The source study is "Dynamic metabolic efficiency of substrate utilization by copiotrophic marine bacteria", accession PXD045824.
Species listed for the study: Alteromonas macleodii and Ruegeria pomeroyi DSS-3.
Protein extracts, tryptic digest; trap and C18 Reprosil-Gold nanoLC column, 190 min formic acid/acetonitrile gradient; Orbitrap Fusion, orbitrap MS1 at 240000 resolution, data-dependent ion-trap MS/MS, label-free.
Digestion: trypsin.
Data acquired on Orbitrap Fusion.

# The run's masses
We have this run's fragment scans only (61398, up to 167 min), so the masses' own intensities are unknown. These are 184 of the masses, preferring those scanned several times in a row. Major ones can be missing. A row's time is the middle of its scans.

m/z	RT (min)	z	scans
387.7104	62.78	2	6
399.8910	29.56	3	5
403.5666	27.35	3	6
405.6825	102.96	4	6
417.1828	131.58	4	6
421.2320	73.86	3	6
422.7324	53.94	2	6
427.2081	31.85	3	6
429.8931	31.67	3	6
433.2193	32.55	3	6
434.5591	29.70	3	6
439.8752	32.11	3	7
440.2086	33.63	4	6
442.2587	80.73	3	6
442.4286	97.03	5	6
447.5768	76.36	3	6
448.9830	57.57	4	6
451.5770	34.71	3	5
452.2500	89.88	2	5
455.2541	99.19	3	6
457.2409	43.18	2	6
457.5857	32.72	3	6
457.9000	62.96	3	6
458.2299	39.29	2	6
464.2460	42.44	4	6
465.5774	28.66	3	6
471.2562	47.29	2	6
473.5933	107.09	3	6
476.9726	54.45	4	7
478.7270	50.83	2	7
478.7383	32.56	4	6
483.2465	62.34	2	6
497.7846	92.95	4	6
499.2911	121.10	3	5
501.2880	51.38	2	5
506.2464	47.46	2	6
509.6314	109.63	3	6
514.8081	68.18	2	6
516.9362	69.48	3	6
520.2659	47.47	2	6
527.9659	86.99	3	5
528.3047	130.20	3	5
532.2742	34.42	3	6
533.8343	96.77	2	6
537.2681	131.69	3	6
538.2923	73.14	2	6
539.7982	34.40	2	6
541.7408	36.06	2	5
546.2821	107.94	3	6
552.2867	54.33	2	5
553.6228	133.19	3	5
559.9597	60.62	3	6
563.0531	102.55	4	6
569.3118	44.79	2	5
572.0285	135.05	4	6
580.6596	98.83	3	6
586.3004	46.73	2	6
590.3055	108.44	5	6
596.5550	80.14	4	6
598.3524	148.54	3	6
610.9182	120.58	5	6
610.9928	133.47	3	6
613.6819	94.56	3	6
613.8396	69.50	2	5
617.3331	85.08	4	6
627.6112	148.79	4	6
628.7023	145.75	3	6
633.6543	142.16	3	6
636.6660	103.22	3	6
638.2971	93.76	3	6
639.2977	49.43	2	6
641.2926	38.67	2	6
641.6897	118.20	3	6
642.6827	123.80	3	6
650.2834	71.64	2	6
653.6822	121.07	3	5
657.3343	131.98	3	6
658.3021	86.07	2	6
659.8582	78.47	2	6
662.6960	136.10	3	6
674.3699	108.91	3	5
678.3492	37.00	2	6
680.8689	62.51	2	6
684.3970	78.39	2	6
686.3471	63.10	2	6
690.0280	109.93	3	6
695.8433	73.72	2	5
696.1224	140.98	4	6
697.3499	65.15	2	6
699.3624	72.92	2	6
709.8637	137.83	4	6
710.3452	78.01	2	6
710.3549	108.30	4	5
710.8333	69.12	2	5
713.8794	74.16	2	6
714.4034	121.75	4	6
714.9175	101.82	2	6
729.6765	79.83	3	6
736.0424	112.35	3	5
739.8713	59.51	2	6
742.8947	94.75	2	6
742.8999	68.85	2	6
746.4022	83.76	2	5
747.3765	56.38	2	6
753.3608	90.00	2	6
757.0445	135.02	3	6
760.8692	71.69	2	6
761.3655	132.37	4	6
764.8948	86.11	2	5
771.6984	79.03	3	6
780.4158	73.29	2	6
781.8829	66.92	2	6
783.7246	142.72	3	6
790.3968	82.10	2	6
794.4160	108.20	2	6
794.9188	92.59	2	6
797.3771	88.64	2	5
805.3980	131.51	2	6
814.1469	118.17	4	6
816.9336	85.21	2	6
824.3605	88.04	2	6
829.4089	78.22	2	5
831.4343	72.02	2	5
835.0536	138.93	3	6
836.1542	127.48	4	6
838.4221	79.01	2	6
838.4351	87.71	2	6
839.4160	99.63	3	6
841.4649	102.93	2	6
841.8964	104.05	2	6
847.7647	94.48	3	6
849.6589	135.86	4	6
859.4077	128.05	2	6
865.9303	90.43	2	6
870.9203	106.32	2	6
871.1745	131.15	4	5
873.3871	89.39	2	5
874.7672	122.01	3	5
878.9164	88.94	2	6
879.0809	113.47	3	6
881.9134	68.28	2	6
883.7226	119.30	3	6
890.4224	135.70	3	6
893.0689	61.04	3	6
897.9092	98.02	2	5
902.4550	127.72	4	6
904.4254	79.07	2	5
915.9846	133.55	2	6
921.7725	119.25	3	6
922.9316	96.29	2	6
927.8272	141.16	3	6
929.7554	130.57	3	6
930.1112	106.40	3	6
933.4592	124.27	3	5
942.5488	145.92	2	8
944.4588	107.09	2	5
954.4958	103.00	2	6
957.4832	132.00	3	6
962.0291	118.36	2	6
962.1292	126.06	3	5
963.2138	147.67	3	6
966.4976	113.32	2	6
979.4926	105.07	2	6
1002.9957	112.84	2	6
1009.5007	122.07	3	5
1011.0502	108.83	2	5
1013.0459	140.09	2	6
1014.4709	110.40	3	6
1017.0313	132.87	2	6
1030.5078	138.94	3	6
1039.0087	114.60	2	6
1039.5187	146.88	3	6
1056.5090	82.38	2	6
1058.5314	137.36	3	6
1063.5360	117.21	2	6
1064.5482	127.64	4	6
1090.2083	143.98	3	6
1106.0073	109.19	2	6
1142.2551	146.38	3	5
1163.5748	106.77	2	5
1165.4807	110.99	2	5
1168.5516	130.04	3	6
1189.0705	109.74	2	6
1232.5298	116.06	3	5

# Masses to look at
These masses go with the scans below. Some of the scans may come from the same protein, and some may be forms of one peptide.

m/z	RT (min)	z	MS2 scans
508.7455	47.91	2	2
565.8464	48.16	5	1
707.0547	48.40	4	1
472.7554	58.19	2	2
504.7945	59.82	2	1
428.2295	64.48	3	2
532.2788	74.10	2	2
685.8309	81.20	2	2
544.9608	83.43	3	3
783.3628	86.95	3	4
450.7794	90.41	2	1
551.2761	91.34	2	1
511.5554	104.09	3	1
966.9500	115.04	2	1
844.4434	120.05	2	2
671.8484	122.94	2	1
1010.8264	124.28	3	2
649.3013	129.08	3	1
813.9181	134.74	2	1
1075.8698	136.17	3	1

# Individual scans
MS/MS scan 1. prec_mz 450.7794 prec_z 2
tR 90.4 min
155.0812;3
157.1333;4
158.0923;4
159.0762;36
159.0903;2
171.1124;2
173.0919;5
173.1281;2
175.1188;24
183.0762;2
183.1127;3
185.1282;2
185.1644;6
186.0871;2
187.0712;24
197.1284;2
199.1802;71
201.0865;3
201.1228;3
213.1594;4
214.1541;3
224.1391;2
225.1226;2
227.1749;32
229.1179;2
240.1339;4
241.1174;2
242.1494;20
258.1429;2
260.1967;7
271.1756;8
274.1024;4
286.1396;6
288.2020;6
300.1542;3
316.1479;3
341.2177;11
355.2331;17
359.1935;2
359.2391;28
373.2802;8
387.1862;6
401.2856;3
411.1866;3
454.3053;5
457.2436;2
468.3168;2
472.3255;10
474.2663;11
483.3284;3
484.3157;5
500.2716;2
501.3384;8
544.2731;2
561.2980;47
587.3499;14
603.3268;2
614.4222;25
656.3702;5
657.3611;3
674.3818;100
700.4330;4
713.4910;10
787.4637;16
Ion assignments: 175.1188 [y1 +R]; 288.2020 [y2 +L]; 359.2391 [y3 +A]; 474.2663 [y4 +D]; 561.2980 [y5 +S]; 674.3818 [y6 +L]; 787.4637 [y7 +L]; 227.1749 [b2 +LL]; 158.0923 [y1-NH3]; 271.1756 [y2-NH3]; 457.2436 [y4-NH3]; 544.2731 [y5-NH3]; 656.3702 [y6-H2O]; 657.3611 [y6-NH3]; 199.1802 [a2]; 157.1333 [internal-AL-CO]; 173.1281 [internal-LS-CO]; 183.1127 [internal-LS-H2O]; 185.1282 [internal-AL]; 201.1228 [internal-LS]; 274.1024 [internal-SDA]; 300.1542 [internal-DAL]; 316.1479 [internal-LSD]; 387.1862 [internal-LSDA]
Leading candidate: LLLSDALR
Confidence in the match: 0.99
Alternative assignments: none in contention
Apparently also in the isolation window: DAVLQLIK (2+, m/z 450.28): 187.0712 [b2]; 260.1967 [y2]; 286.1396 [b3]; 373.2802 [y3]; 501.3384 [y4]; 614.4222 [y5]; 713.4910 [y6]

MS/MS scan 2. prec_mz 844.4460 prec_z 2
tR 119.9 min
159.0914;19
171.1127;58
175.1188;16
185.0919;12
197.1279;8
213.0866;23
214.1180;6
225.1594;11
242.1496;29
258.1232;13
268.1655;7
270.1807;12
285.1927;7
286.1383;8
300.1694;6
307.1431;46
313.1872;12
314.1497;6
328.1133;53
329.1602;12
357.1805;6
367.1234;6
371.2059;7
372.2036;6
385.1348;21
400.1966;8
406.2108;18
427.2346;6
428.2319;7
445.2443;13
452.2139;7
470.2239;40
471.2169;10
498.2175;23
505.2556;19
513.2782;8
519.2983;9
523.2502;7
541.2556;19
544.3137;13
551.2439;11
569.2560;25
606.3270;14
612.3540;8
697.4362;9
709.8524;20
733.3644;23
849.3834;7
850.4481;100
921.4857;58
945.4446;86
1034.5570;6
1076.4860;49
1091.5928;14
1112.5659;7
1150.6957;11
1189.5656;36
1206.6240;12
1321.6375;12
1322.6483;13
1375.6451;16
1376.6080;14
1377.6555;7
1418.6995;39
Ion assignments: 307.1431 [y2 +C(+57.02)K]; 406.2108 [y3 +V]; 519.2983 [y4 +L]; 606.3270 [y5 +S]; 850.4481 [y7 +PF]; 921.4857 [y8 +A]; 1091.5928 [y10 +GL]; 1206.6240 [y11 +D]; 1321.6375 [y12 +D]; 1418.6995 [y13 +P]; 709.8524 [y13²⁺]; 171.1127 [b2 +GL]; 270.1807 [b3 +V]; 286.1383 [internal-DGL]; 328.1133 [internal-PDD]; 385.1348 [internal-PDDG]; 445.2443 [internal-PFSL]; 498.2175 [internal-PDDGL]; 544.3137 [internal-PFSLV]; 569.2560 [internal-PDDGLA]; 1322.6483 [y12 M+1]
Leading candidate: GLVPDDGLAPFSLVC(+57.02)K
Confidence in the match: 0.90
Alternative assignments: none in contention
Apparently also in the isolation window: VAAAWLMPDLDC(+57.02)VAR (2+, m/z 844.41): 175.1188 [y1]; 242.1496 [b3]; 313.1872 [b4]; 505.2556 [y4]; 612.3540 [b6]; 733.3644 [y6]; 945.4446 [y8]; 1076.4860 [y9]; 1189.5656 [y10]; 1375.6451 [y11]

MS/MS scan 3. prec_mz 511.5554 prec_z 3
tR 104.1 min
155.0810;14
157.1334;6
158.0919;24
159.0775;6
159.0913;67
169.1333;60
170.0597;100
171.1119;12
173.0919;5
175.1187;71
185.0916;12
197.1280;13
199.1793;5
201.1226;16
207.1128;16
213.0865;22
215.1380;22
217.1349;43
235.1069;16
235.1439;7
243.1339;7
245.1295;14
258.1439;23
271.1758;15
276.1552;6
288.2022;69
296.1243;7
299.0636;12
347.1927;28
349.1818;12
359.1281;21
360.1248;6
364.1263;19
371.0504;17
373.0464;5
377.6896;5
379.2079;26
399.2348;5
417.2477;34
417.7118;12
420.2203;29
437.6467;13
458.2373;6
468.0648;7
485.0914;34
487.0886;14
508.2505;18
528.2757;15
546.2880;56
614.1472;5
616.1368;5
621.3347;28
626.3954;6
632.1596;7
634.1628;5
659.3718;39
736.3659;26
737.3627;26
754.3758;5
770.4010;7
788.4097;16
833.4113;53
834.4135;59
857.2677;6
Ion assignments: -
Leading candidate: unassigned

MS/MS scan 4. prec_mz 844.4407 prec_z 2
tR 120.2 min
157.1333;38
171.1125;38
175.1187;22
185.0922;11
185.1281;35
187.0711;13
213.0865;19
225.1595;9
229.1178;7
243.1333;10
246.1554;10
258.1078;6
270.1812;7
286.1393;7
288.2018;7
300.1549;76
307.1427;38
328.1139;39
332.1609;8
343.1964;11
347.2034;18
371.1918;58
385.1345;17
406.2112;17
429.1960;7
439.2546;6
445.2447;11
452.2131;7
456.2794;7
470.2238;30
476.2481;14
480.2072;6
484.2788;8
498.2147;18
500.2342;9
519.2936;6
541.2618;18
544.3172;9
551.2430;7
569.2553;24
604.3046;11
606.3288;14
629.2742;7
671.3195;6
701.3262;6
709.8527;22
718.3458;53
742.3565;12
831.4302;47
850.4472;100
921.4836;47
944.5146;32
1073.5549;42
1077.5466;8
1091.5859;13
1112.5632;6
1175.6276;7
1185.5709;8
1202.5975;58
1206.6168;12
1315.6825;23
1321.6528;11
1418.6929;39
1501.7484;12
The same precursor as scan 2 and at about the same time. Recurring here: scan 2's y5, y7, y8, y10, y11, y12, y13 and y13²⁺.
Ion assignments: 307.1427 [y2 +C(+57.02)K]; 406.2112 [y3 +V]; 519.2936 [y4 +L]; 606.3288 [y5 +S]; 850.4472 [y7 +PF]; 921.4836 [y8 +A]; 1091.5859 [y10 +GL]; 1206.6168 [y11 +D]; 1321.6528 [y12 +D]; 1418.6929 [y13 +P]; 709.8527 [y13²⁺]; 171.1125 [b2 +GL]; 270.1812 [b3 +V]; 286.1393 [internal-DGL]; 328.1139 [internal-PDD]; 332.1609 [internal-PFS]; 385.1345 [internal-PDDG]; 445.2447 [internal-PFSL]; 498.2147 [internal-PDDGL]; 569.2553 [internal-PDDGLA]
Leading candidate: GLVPDDGLAPFSLVC(+57.02)K
Confidence in the match: 0.99
Alternative assignments: none in contention

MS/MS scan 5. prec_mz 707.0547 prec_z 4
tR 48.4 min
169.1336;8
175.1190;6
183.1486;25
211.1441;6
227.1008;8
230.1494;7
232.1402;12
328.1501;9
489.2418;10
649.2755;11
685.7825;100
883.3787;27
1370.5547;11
Ion assignments: 175.1190 [y1 +R]; 232.1402 [y2 +G]; 489.2418 [y5 +GAE]; 649.2755 [y6 +C(+57.02)]; 883.3787 [y8 +PH]; 1370.5547 [y12]; 685.7825 [y12²⁺]; 183.1486 [internal-PI-CO]; 211.1441 [internal-PI]; 227.1008 [internal-PE]; 230.1494 [internal-TK]; 328.1501 [internal-PET]
Leading candidate: LMC(+57.02)HQC(+57.02)GETKPIPETC(+57.02)PHC(+57.02)GAEGR
Confidence in the match: 0.90
Alternative assignments: none in contention

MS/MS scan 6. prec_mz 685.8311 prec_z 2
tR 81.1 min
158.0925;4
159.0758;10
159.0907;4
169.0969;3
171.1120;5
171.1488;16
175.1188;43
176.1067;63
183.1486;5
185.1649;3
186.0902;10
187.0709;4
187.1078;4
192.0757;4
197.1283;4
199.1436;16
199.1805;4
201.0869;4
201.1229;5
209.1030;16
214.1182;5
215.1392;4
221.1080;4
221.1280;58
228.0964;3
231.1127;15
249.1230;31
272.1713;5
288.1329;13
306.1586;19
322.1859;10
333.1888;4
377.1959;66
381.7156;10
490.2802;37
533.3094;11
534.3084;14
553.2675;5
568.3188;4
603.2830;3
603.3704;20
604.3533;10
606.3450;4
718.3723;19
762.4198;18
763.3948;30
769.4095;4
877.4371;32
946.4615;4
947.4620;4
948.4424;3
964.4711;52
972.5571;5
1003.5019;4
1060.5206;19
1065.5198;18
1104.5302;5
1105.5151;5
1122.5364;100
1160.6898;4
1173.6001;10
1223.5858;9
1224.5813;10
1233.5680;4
Ion assignments: 175.1188 [y1 +R]; 306.1586 [y2 +M]; 377.1959 [y3 +A]; 490.2802 [y4 +I]; 603.3704 [y5 +L]; 763.3948 [y6 +C(+57.02)]; 877.4371 [y7 +N]; 964.4711 [y8 +S]; 1122.5364 [y10 +GT]; 1223.5858 [y11 +T]; 249.1230 [b2 +FT]; 158.0925 [y1-NH3]; 946.4615 [y8-H2O]; 1104.5302 [y10-H2O]; 1105.5151 [y10-NH3]; 231.1127 [b2-H2O]; 288.1329 [b3-H2O]; 221.1280 [a2]; 159.0758 [internal-TG]; 947.4620 [y8-H2O M+1]; 1224.5813 [y11 M+1]
Leading candidate: FTGTSNC(+57.02)LIAMR
Confidence in the match: 0.99
Alternative assignments: none in contention

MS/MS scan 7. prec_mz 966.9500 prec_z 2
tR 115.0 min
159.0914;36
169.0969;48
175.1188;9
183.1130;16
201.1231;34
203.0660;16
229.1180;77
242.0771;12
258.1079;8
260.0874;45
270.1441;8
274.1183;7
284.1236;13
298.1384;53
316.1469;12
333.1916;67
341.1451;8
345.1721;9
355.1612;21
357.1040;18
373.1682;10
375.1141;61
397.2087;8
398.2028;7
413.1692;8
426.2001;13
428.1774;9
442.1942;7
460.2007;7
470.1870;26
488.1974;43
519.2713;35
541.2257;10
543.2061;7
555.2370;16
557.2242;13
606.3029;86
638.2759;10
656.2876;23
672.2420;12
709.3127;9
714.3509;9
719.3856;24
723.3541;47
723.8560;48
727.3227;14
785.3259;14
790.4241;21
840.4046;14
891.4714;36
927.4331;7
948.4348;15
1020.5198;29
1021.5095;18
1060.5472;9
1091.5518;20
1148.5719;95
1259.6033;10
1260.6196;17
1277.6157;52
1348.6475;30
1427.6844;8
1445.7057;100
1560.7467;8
Ion assignments: 333.1916 [y2 +WK]; 519.2713 [y3 +W]; 606.3029 [y4 +S]; 719.3856 [y5 +I]; 790.4241 [y6 +A]; 891.4714 [y7 +T]; 1020.5198 [y8 +E]; 1091.5518 [y9 +A]; 1148.5719 [y10 +G]; 1277.6157 [y11 +E]; 1348.6475 [y12 +A]; 1445.7057 [y13 +P]; 723.3541 [y13²⁺]; 229.1180 [b2 +ID]; 316.1469 [b3 +S]; 373.1682 [b4 +G]; 488.1974 [b5 +D]; 656.2876 [b7 +PA]; 785.3259 [b8 +E]; 1259.6033 [y11-H2O]; 1427.6844 [y13-H2O]; 714.3509 [y13-H2O²⁺]; 298.1384 [b3-H2O]; 355.1612 [b4-H2O]; 470.1870 [b5-H2O]; 638.2759 [b7-H2O]; 201.1231 [a2]; 460.2007 [a5]; 169.0969 [internal-PA]; 203.0660 [internal-DS]; 242.0771 [internal-DSG-H2O]; 258.1079 [internal-AEG]; 260.0874 [internal-DSG]; 274.1183 [internal-SW]; 284.1236 [internal-DPA]; 341.1451 [internal-GDPA]; 375.1141 [internal-DSGD]; 413.1692 [internal-DPAE]; 426.2001 [internal-PAEGA]; 555.2370 [internal-PAEGAE]; 159.0914 [imm(W)]; 723.8560 [y13²⁺ M+1]
Leading candidate: IDSGDPAEGAETAISWWK
Confidence in the match: 0.99
Alternative assignments: none in contention

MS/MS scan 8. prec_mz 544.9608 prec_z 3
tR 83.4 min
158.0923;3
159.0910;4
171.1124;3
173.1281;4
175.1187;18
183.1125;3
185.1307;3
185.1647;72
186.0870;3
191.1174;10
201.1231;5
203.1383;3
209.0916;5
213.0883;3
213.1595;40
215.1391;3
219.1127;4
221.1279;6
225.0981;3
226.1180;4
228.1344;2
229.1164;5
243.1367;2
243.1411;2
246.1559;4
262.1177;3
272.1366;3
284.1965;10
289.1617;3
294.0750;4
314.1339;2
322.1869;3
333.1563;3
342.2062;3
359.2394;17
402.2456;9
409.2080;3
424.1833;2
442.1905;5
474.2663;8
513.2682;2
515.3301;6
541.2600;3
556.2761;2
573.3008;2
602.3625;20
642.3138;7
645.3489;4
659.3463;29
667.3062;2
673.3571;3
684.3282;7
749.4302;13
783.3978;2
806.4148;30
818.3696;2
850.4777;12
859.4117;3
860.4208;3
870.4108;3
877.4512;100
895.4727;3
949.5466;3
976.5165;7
Ion assignments: 175.1187 [y1 +R]; 289.1617 [y2 +N]; 402.2456 [y3 +I]; 515.3301 [y4 +L]; 602.3625 [y5 +S]; 749.4302 [y6 +F]; 850.4777 [y7 +T]; 949.5466 [y8 +V]; 556.2761 [b5]; 684.3282 [b6 +Q]; 783.3978 [b7 +V]; 158.0923 [y1-NH3]; 272.1366 [y2-NH3]; 226.1180 [b2-NH3]; 322.1869 [b3-H2O]; 219.1127 [b4-H2O²⁺]; 667.3062 [b6-NH3]; 314.1339 [internal-PDT]; 442.1905 [internal-PDTQ]; 541.2600 [internal-PDTQV]
Leading candidate: NKPDTQVTFSLINR
Confidence in the match: 0.99
Alternative assignments: none in contention

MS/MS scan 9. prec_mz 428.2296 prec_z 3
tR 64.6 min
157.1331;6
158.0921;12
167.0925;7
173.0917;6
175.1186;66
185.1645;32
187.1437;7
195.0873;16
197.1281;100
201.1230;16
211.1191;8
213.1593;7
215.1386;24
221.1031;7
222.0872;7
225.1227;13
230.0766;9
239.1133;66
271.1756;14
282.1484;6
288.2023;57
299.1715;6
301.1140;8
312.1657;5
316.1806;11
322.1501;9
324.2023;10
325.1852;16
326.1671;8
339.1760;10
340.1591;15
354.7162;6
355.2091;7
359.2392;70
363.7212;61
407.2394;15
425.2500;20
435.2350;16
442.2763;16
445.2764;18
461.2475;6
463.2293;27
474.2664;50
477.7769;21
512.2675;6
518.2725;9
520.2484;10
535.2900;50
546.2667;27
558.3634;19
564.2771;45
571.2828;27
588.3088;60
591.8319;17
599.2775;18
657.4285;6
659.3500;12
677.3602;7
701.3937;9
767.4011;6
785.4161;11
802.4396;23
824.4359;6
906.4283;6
Ion assignments: 175.1186 [y1 +R]; 288.2023 [y2 +L]; 359.2392 [y3 +A]; 474.2664 [y4 +D]; 588.3088 [y5 +N]; 701.3937 [y6 +I]; 802.4396 [y7 +T]; 158.0921 [y1-NH3]; 271.1756 [y2-NH3]; 571.2828 [y5-NH3]; 785.4161 [y7-NH3]; 461.2475 [y8-H2O²⁺]; 512.2675 [y9-NH3²⁺]; 225.1227 [b2-H2O]; 326.1671 [b3-H2O]; 463.2293 [b4-H2O]; 564.2771 [b5-H2O]; 677.3602 [b6-H2O]; 906.4283 [b8-H2O]; 546.2667 [b10-NH3²⁺]; 215.1386 [a2]; 211.1191 [internal-TH-CO]; 221.1031 [internal-TH-H2O]; 230.0766 [internal-ND]; 239.1133 [internal-TH]; 301.1140 [internal-NDA]; 322.1501 [internal-THT-H2O]; 340.1591 [internal-THT]
Leading candidate: EITHTINDALR
Confidence in the match: 0.99
Alternative assignments: none in contention

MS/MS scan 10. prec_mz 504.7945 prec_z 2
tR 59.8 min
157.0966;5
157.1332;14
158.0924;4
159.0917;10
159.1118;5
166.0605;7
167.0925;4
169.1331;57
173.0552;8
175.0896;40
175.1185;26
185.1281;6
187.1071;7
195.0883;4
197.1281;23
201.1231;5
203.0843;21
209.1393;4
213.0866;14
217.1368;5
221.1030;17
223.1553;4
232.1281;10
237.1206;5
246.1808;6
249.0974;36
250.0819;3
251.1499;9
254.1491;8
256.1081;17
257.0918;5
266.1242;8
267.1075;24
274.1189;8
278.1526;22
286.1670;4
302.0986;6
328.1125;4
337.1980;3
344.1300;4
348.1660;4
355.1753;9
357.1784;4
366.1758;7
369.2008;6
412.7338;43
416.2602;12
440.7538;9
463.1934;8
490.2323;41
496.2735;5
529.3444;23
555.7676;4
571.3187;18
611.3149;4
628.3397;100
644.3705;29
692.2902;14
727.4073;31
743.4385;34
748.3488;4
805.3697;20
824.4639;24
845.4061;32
Ion assignments: 175.1185 [y1 +R]; 571.3187 [y5]; 628.3397 [y6 +G]; 727.4073 [y7 +V]; 824.4639 [y8 +P]; 412.7338 [y8²⁺]; 185.1281 [b2 +LA]; 158.0924 [y1-NH3]; 611.3149 [y6-NH3]; 157.1332 [a2]; 254.1491 [internal-PVG]
Leading candidate: LAPVGPGIER
Confidence in the match: 0.99
Alternative assignments: none in contention

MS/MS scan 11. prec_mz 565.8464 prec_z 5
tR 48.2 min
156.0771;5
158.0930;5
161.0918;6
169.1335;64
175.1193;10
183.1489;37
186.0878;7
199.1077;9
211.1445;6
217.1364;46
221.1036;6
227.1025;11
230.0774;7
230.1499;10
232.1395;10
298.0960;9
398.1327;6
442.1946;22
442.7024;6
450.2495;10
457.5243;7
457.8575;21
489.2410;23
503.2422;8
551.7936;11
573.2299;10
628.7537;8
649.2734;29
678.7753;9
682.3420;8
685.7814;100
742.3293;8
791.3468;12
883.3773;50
Same neutral mass as scan 5, in a different charge state and at about the same time. Recurring here: that scan's y1, y2, y5, y6, y8 and y12²⁺.
Ion assignments: 175.1193 [y1 +R]; 232.1395 [y2 +G]; 489.2410 [y5 +GAE]; 649.2734 [y6 +C(+57.02)]; 883.3773 [y8 +PH]; 442.1946 [y8²⁺]; 685.7814 [y12²⁺]; 457.5243 [y12³⁺]; 742.3293 [y13²⁺ +I]; 158.0930 [y1-NH3]; 217.1364 [a2]; 183.1489 [internal-PI-CO]; 199.1077 [internal-PE-CO]; 211.1445 [internal-PI]; 227.1025 [internal-PE]; 230.1499 [internal-TK]; 298.0960 [internal-C(+57.02)H]
Leading candidate: LMC(+57.02)HQC(+57.02)GETKPIPETC(+57.02)PHC(+57.02)GAEGR
Confidence in the match: 0.90
Alternative assignments: none in contention

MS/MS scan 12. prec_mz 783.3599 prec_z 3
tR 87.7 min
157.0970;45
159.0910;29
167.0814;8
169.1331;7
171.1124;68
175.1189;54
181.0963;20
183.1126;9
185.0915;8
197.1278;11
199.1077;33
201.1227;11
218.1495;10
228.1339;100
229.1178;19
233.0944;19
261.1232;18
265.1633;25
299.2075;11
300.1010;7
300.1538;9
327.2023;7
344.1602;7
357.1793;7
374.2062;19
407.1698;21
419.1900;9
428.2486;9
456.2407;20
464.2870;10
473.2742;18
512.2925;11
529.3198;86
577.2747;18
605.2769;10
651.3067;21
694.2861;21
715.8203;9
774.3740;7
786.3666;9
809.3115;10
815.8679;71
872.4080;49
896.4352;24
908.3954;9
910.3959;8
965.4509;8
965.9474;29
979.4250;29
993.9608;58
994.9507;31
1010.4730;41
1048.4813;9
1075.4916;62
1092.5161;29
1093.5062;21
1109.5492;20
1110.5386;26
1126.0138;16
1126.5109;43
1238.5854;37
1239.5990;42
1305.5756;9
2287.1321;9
Ion assignments: -
Leading candidate: no reliable match

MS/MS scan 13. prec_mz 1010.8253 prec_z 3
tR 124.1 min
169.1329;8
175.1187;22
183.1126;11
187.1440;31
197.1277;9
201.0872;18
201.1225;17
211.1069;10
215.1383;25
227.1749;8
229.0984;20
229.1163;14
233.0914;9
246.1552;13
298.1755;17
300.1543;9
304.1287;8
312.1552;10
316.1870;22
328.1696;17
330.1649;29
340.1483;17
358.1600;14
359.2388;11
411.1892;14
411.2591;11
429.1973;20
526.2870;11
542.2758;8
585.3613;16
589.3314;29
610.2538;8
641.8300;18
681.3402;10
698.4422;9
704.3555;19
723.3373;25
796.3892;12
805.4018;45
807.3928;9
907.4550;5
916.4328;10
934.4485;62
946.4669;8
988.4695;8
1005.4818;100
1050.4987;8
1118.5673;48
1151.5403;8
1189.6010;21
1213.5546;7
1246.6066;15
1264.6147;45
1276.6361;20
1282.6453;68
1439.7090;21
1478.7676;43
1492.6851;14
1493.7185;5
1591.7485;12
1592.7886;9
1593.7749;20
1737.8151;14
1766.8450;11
Ion assignments: 175.1187 [y1 +R]; 246.1552 [y2 +A]; 359.2388 [y3 +L]; 589.3314 [y5 +TE]; 704.3555 [y6 +D]; 805.4018 [y7 +T]; 934.4485 [y8 +E]; 1005.4818 [y9 +A]; 1118.5673 [y10 +L]; 1189.6010 [y11 +A]; 1276.6361 [y12 +S]; 1439.7090 [y13 +Y]; 1766.8450 [y16 +PMV]; 229.1163 [b2 +EV]; 358.1600 [b3 +E]; 429.1973 [b4 +A]; 542.2758 [b5 +I]; 1151.5403 [b11]; 1264.6147 [b12 +L]; 681.3402 [b13²⁺ +P]; 796.3892 [b15²⁺ +MV]; 916.4328 [y8-H2O]; 211.1069 [b2-H2O]; 340.1483 [b3-H2O]; 411.1892 [b4-H2O]; 1246.6066 [b12-H2O]; 1737.8151 [b16-NH3]; 201.1225 [a2]; 330.1649 [a3]; 201.0872 [internal-EA]; 229.0984 [internal-PM]; 300.1543 [internal-VEA]; 328.1696 [internal-PMV]
Leading candidate: EVEAIGTNAHELPMVYSALAETDTELAR
Confidence in the match: 0.99
Alternative assignments: none in contention

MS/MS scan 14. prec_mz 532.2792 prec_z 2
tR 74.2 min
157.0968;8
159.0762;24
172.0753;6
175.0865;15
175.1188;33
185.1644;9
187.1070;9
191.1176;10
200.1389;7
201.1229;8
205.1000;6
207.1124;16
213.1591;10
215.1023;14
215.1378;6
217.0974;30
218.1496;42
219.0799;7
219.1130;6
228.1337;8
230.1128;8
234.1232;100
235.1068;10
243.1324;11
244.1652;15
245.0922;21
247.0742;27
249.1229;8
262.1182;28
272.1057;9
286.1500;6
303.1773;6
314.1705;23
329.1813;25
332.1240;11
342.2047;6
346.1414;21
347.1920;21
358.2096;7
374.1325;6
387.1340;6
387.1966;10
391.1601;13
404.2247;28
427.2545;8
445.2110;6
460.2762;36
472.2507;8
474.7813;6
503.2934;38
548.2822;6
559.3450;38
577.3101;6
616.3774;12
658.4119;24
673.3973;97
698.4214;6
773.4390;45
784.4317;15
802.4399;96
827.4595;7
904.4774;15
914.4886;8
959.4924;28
Ion assignments: 175.1188 [y1 +R]; 303.1773 [y2 +Q]; 404.2247 [y3 +T]; 503.2934 [y4 +V]; 616.3774 [y5 +L]; 673.3973 [y6 +G]; 802.4399 [y7 +E]; 262.1182 [b2 +NF]; 391.1601 [b3 +E]; 286.1500 [y2-NH3]; 387.1966 [y3-NH3]; 784.4317 [y7-H2O]; 245.0922 [b2-NH3]; 374.1325 [b3-NH3]; 234.1232 [a2]; 185.1644 [internal-LV-CO]; 201.1229 [internal-VT]; 213.1591 [internal-LV]; 230.1128 [internal-TQ]; 329.1813 [internal-VTQ]
Leading candidate: NFEGLVTQR
Confidence in the match: 0.99
Alternative assignments: none in contention
Apparently also in the isolation window: GTMDVVLEAK (2+, m/z 531.78): 159.0762 [b2]; 218.1496 [y2]; 347.1920 [y3]; 460.2762 [y4]; 559.3450 [y5]; 658.4119 [y6]; 773.4390 [y7]; 904.4774 [y8]

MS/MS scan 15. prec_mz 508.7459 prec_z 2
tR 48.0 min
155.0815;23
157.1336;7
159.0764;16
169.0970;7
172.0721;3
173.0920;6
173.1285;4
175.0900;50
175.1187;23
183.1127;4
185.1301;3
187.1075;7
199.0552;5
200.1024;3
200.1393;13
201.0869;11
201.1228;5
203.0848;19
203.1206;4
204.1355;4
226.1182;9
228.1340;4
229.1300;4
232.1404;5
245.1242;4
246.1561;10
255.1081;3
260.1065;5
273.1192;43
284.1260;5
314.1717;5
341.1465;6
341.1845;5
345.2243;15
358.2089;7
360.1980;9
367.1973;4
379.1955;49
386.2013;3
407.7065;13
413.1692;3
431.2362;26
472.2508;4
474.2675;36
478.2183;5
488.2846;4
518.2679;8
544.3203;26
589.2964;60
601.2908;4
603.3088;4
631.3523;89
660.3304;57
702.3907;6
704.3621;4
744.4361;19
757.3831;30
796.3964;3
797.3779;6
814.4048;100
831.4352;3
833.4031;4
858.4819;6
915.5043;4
Ion assignments: 175.1187 [y1 +R]; 246.1561 [y2 +A]; 345.2243 [y3 +V]; 474.2675 [y4 +E]; 589.2964 [y5 +D]; 660.3304 [y6 +A]; 757.3831 [y7 +P]; 379.1955 [y7²⁺]; 814.4048 [y8 +G]; 407.7065 [y8²⁺]; 203.0848 [b2 +AM]; 260.1065 [b3 +G]; 229.1300 [y2-NH3]; 796.3964 [y8-H2O]; 797.3779 [y8-NH3]; 175.0900 [a2]; 155.0815 [internal-GP]; 169.0970 [internal-PA]; 226.1182 [internal-GPA]; 284.1260 [internal-PAD]; 341.1465 [internal-GPAD]; 413.1692 [internal-PADE]
Leading candidate: AMGPADEVAR
Confidence in the match: 0.99
Alternative assignments: none in contention
Apparently also in the isolation window: TGNISLAQGR (2+, m/z 508.78): 159.0764 [b2]; 232.1404 [y2]; 273.1192 [b3]; 360.1980 [y3]; 386.2013 [b4]; 431.2362 [y4]; 544.3203 [y5]; 631.3523 [y6]; 744.4361 [y7]; 858.4819 [y8]; 915.5043 [y9]

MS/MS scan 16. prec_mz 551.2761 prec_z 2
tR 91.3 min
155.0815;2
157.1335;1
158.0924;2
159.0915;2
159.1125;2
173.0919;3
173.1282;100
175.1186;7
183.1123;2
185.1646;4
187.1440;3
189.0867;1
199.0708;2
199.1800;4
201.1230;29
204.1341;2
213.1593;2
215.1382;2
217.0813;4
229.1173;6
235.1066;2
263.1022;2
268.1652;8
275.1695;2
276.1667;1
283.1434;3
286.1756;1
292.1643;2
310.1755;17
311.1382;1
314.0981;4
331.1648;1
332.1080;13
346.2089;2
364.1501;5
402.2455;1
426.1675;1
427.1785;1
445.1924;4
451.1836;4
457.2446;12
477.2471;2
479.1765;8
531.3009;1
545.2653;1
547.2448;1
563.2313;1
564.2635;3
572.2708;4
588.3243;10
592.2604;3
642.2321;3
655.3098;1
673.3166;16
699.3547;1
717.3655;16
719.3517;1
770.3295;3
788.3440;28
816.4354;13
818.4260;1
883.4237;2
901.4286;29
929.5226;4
Ion assignments: 310.1755 [y2 +YK]; 457.2446 [y3 +F]; 572.2708 [y4 +D]; 673.3166 [y5 +T]; 788.3440 [y6 +D]; 901.4286 [y7 +I]; 201.1230 [b2 +SL]; 292.1643 [y2-H2O]; 655.3098 [y5-H2O]; 770.3295 [y6-H2O]; 883.4237 [y7-H2O]; 183.1123 [b2-H2O]; 173.1282 [a2]; 189.0867 [internal-DT-CO]; 199.0708 [internal-DT-H2O]; 217.0813 [internal-DT]; 229.1173 [internal-ID]; 235.1066 [internal-DF-CO]; 263.1022 [internal-DF]; 283.1434 [internal-FY-CO]; 311.1382 [internal-FY]; 314.0981 [internal-DTD-H2O]; 332.1080 [internal-DTD]; 364.1501 [internal-TDF]; 426.1675 [internal-DFY]; 445.1924 [internal-IDTD]; 479.1765 [internal-DTDF]
Leading candidate: SLIDTDFYK
Confidence in the match: 0.99
Alternative assignments: none in contention

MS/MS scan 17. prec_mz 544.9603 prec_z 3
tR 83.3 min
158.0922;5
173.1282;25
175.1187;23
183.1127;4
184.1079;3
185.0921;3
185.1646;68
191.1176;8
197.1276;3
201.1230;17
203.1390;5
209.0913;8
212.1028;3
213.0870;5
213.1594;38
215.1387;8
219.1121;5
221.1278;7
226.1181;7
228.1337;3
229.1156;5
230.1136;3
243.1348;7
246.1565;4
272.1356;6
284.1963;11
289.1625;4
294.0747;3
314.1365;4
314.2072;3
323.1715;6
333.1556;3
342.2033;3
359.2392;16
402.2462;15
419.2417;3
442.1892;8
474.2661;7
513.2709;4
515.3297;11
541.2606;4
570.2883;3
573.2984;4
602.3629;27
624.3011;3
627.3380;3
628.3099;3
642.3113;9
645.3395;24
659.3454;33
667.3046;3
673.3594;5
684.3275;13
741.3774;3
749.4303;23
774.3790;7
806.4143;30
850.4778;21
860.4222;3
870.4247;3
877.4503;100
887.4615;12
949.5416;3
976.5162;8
The same precursor as scan 8 and at about the same time. The peaks in common include that scan's y1, y2, y3, y4, y5, y6, y7 and y8.
Ion assignments: 175.1187 [y1 +R]; 289.1625 [y2 +N]; 402.2462 [y3 +I]; 515.3297 [y4 +L]; 602.3629 [y5 +S]; 749.4303 [y6 +F]; 850.4778 [y7 +T]; 949.5416 [y8 +V]; 684.3275 [b6]; 158.0922 [y1-NH3]; 272.1356 [y2-NH3]; 226.1181 [b2-NH3]; 323.1715 [b3-NH3]; 219.1121 [b4-H2O²⁺]; 667.3046 [b6-NH3]; 314.1365 [internal-PDT]; 314.2072 [internal-SLI]; 541.2606 [internal-PDTQV]; 642.3113 [internal-PDTQVT]
Leading candidate: NKPDTQVTFSLINR
Confidence in the match: 0.99
Alternative assignments: none in contention

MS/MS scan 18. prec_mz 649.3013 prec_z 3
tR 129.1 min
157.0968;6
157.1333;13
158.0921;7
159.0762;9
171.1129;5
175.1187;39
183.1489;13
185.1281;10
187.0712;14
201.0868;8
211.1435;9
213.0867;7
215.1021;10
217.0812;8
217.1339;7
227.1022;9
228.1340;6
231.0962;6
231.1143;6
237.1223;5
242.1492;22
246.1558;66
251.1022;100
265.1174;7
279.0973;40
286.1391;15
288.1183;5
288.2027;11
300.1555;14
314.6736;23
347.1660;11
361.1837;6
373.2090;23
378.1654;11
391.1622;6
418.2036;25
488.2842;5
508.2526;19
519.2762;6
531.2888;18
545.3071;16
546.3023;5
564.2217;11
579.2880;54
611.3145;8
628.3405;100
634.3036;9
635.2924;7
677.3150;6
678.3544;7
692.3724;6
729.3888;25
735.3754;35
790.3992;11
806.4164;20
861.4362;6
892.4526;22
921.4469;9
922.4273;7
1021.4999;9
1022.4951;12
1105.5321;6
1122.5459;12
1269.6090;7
Ion assignments: -
Leading candidate: not identified
Some peaks fit a peptide that may have been co-isolated: LQFDMSAETDAGVAFDAR (3+, m/z 648.63): 175.1187 [y1]; 242.1492 [b2]; 246.1558 [y2]; 361.1837 [y3]; 508.2526 [y4]; 579.2880 [y5]; 678.3544 [y6]; 735.3754 [y7]; 806.4164 [y8]; 921.4469 [y9]; 1022.4951 [y10]

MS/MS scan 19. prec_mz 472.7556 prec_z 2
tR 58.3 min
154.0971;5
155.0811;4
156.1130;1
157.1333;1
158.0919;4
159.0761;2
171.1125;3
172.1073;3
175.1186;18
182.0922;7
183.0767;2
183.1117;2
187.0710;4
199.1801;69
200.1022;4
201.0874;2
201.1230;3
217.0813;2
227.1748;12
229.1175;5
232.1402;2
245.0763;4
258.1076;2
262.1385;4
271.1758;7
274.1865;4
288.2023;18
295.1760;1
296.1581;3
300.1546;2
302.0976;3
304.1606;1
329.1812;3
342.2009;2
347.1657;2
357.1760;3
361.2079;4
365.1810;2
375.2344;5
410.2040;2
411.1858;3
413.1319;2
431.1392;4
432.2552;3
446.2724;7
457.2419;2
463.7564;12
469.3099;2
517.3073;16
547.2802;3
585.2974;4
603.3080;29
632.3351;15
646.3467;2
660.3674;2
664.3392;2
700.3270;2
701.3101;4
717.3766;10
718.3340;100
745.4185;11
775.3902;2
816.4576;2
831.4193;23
Ion assignments: 175.1186 [y1 +R]; 288.2023 [y2 +L]; 603.3080 [y5 +EGE]; 718.3340 [y6 +D]; 831.4193 [y7 +I]; 227.1748 [b2 +II]; 342.2009 [b3 +D]; 158.0919 [y1-NH3]; 271.1758 [y2-NH3]; 457.2419 [y4-NH3]; 585.2974 [y5-H2O]; 700.3270 [y6-H2O]; 701.3101 [y6-NH3]; 199.1801 [a2]; 159.0761 [internal-EG-CO]; 187.0710 [internal-EG]; 201.1230 [internal-ID-CO]; 217.0813 [internal-DE-CO]; 229.1175 [internal-ID]; 245.0763 [internal-DE]; 300.1546 [internal-GEL]; 302.0976 [internal-DEG]; 431.1392 [internal-DEGE]
Leading candidate: IIDEGELR
Confidence in the match: 0.65
Alternative assignments: LIDEGELR [0.30]

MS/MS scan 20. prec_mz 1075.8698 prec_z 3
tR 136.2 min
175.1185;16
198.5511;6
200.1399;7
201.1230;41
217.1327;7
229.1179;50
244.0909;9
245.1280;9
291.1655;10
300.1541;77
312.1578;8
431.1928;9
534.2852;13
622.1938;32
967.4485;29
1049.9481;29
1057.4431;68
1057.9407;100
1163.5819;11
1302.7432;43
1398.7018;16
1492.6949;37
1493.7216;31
Ion assignments: -
Leading candidate: none found
Some peaks fit a peptide that may have been co-isolated: DLAMAGGAGQGGGAETHEVGGVPFLAQVLSGVSGK (3+, m/z 1075.54): 229.1179 [b2]; 291.1655 [y3]; 300.1541 [b3]; 431.1928 [b4]; 534.2852 [y6]; 1302.7432 [y13]

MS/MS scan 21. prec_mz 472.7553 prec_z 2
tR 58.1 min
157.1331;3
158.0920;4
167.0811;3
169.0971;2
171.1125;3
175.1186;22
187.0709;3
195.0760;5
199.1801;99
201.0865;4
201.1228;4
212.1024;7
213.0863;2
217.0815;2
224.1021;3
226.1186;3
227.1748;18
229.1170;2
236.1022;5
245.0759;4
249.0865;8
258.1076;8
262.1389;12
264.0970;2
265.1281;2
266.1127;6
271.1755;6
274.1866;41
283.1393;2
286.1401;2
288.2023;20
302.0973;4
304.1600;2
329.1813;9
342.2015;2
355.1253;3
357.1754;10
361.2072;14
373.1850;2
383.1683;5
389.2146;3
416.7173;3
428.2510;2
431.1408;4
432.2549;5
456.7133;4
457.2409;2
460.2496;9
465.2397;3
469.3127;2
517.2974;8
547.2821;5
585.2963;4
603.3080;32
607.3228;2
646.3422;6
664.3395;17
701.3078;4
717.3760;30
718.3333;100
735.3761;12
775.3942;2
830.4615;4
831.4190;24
Ion assignments: 175.1186 [y1 +R]; 288.2023 [y2 +L]; 603.3080 [y5 +EGE]; 718.3333 [y6 +D]; 831.4190 [y7 +I]; 227.1748 [b2 +II]; 342.2015 [b3 +D]; 158.0920 [y1-NH3]; 271.1755 [y2-NH3]; 457.2409 [y4-NH3]; 585.2963 [y5-H2O]; 701.3078 [y6-NH3]; 199.1801 [a2]; 187.0709 [internal-EG]; 201.1228 [internal-ID-CO]; 217.0815 [internal-DE-CO]; 229.1170 [internal-ID]; 245.0759 [internal-DE]; 302.0973 [internal-DEG]; 431.1408 [internal-DEGE]
Leading candidate: IIDEGELR
Confidence in the match: 0.65
Alternative assignments: LIDEGELR [0.30]
Apparently also in the isolation window: NPAGFADVR (2+, m/z 473.74): 212.1024 [b2]; 274.1866 [y2]; 283.1393 [b3]; 389.2146 [y3]; 460.2496 [y4]; 607.3228 [y5]; 664.3395 [y6]; 735.3761 [y7]

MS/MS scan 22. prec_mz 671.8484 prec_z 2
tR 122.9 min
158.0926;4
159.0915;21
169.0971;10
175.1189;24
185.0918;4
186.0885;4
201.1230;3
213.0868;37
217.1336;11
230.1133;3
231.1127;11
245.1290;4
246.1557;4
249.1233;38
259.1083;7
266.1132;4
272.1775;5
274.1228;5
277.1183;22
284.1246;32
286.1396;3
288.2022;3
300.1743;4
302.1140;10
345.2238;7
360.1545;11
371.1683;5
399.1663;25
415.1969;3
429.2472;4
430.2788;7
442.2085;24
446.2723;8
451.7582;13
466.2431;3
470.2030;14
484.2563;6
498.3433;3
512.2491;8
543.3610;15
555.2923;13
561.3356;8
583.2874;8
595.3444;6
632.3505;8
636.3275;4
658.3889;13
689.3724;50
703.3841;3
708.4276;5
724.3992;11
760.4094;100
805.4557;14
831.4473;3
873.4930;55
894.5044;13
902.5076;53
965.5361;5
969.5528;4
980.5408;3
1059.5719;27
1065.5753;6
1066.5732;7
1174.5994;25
Ion assignments: 175.1189 [y1 +R]; 288.2022 [y2 +I]; 345.2238 [y3 +G]; 446.2723 [y4 +T]; 632.3505 [y5 +W]; 689.3724 [y6 +G]; 760.4094 [y7 +A]; 873.4930 [y8 +L]; 1059.5719 [y9 +W]; 1174.5994 [y10 +D]; 636.3275 [y11²⁺ +P]; 169.0971 [b2 +AP]; 284.1246 [b3 +D]; 470.2030 [b4 +W]; 583.2874 [b5 +L]; 158.0926 [y1-NH3]; 429.2472 [y4-NH3]; 266.1132 [b3-H2O]; 442.2085 [a4]; 555.2923 [a5]; 185.0918 [internal-PD-CO]; 213.0868 [internal-PD]; 302.1140 [internal-DW]; 399.1663 [internal-PDW]; 415.1969 [internal-DWL]; 512.2491 [internal-PDWL]; 159.0915 [imm(W)]
Leading candidate: APDWLAGWTGIR
Confidence in the match: 0.99
Alternative assignments: none in contention
Apparently also in the isolation window: EFYPFDLALAR (2+, m/z 671.34): 246.1557 [y2]; 277.1183 [b2]; 430.2788 [y4]; 543.3610 [y5]; 658.3889 [y6]; 805.4557 [y7]; 902.5076 [y8]; 1065.5753 [y9]

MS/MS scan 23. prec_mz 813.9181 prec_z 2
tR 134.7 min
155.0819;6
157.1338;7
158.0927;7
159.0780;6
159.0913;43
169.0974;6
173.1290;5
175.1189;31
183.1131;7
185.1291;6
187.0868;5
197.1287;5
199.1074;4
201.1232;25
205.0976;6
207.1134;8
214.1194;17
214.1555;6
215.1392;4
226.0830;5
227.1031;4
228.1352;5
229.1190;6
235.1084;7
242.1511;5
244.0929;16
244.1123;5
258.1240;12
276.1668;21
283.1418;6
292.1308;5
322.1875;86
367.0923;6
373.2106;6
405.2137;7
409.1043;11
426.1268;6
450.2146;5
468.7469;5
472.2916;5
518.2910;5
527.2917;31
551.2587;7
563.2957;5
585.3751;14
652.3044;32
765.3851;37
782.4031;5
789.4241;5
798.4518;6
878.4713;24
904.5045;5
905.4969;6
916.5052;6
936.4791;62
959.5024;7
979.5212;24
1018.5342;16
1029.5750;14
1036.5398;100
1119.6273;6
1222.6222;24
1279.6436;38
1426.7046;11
Ion assignments: 175.1189 [y1 +R]; 322.1875 [y2 +F]; 551.2587 [y4 +ND]; 652.3044 [y5 +T]; 765.3851 [y6 +L]; 878.4713 [y7 +L]; 979.5212 [y8 +T]; 1036.5398 [y9 +G]; 1222.6222 [y10 +W]; 1279.6436 [y11 +G]; 1426.7046 [y12 +F]; 201.1232 [b2 +IS]; 405.2137 [b4 +FG]; 158.0927 [y1-NH3]; 1018.5342 [y9-H2O]; 183.1131 [b2-H2O]; 173.1290 [a2]; 159.0780 [internal-GT]; 197.1287 [internal-TL-H2O]; 205.0976 [internal-FG]; 207.1134 [internal-SF-CO]; 215.1392 [internal-TL]; 235.1084 [internal-SF]; 292.1308 [internal-SFG]; 159.0913 [imm(W)]
Leading candidate: ISFGWGTLLTNDFR
Confidence in the match: 0.99
Alternative assignments: none in contention

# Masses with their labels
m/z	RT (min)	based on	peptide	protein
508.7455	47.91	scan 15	AMGPADEVAR	pncB
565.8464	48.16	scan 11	LMC(+57.02)HQC(+57.02)GETKPIPETC(+57.02)PHC(+57.02)GAEGR	priA
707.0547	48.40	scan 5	LMC(+57.02)HQC(+57.02)GETKPIPETC(+57.02)PHC(+57.02)GAEGR	priA
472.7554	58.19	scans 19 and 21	IIDEGELR (I or L uncertain)	pncB
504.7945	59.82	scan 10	LAPVGPGIER	priA
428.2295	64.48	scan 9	EITHTINDALR	Uncharacterized protein (Q5LPX5)
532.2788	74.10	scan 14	NFEGLVTQR	Uncharacterized protein (Q5LPX5)
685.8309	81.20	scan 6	FTGTSNC(+57.02)LIAMR	pncB
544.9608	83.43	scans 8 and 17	NKPDTQVTFSLINR	pncB
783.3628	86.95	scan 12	unassigned	-
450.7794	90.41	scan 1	LLLSDALR	Uncharacterized protein (Q5LPX5)
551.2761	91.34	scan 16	SLIDTDFYK	pncB
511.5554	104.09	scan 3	unassigned	-
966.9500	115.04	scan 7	IDSGDPAEGAETAISWWK	pncB
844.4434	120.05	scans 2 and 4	GLVPDDGLAPFSLVC(+57.02)K	pncB
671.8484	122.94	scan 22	APDWLAGWTGIR	pncB
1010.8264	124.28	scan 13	EVEAIGTNAHELPMVYSALAETDTELAR	pncB
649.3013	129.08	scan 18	unassigned	-
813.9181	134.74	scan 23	ISFGWGTLLTNDFR	pncB
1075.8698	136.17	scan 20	unassigned	-

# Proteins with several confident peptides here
- Scans 1, 9 and 14: 3 peptides of Uncharacterized protein (SPO2721, Q5LPX5). These scans cover residues 91-98 and 106-125 of its 198 residues.
- Scans 2, 4, 6, 7, 8, 13, 15, 16, 17, 19, 21, 22 and 23: 10 peptides of Nicotinate phosphoribosyltransferase (pncB, Q5LWQ2). These scans cover residues 38-46, 56-69, 78-85, 235-246, 248-275, 309-338, 373-402 and 421-430 of its 447 residues.
- Scans 5, 10 and 11: 2 peptides of Replication restart protein PriA (priA, Q5LNS6). These scans cover residues 468-501 of its 736 residues.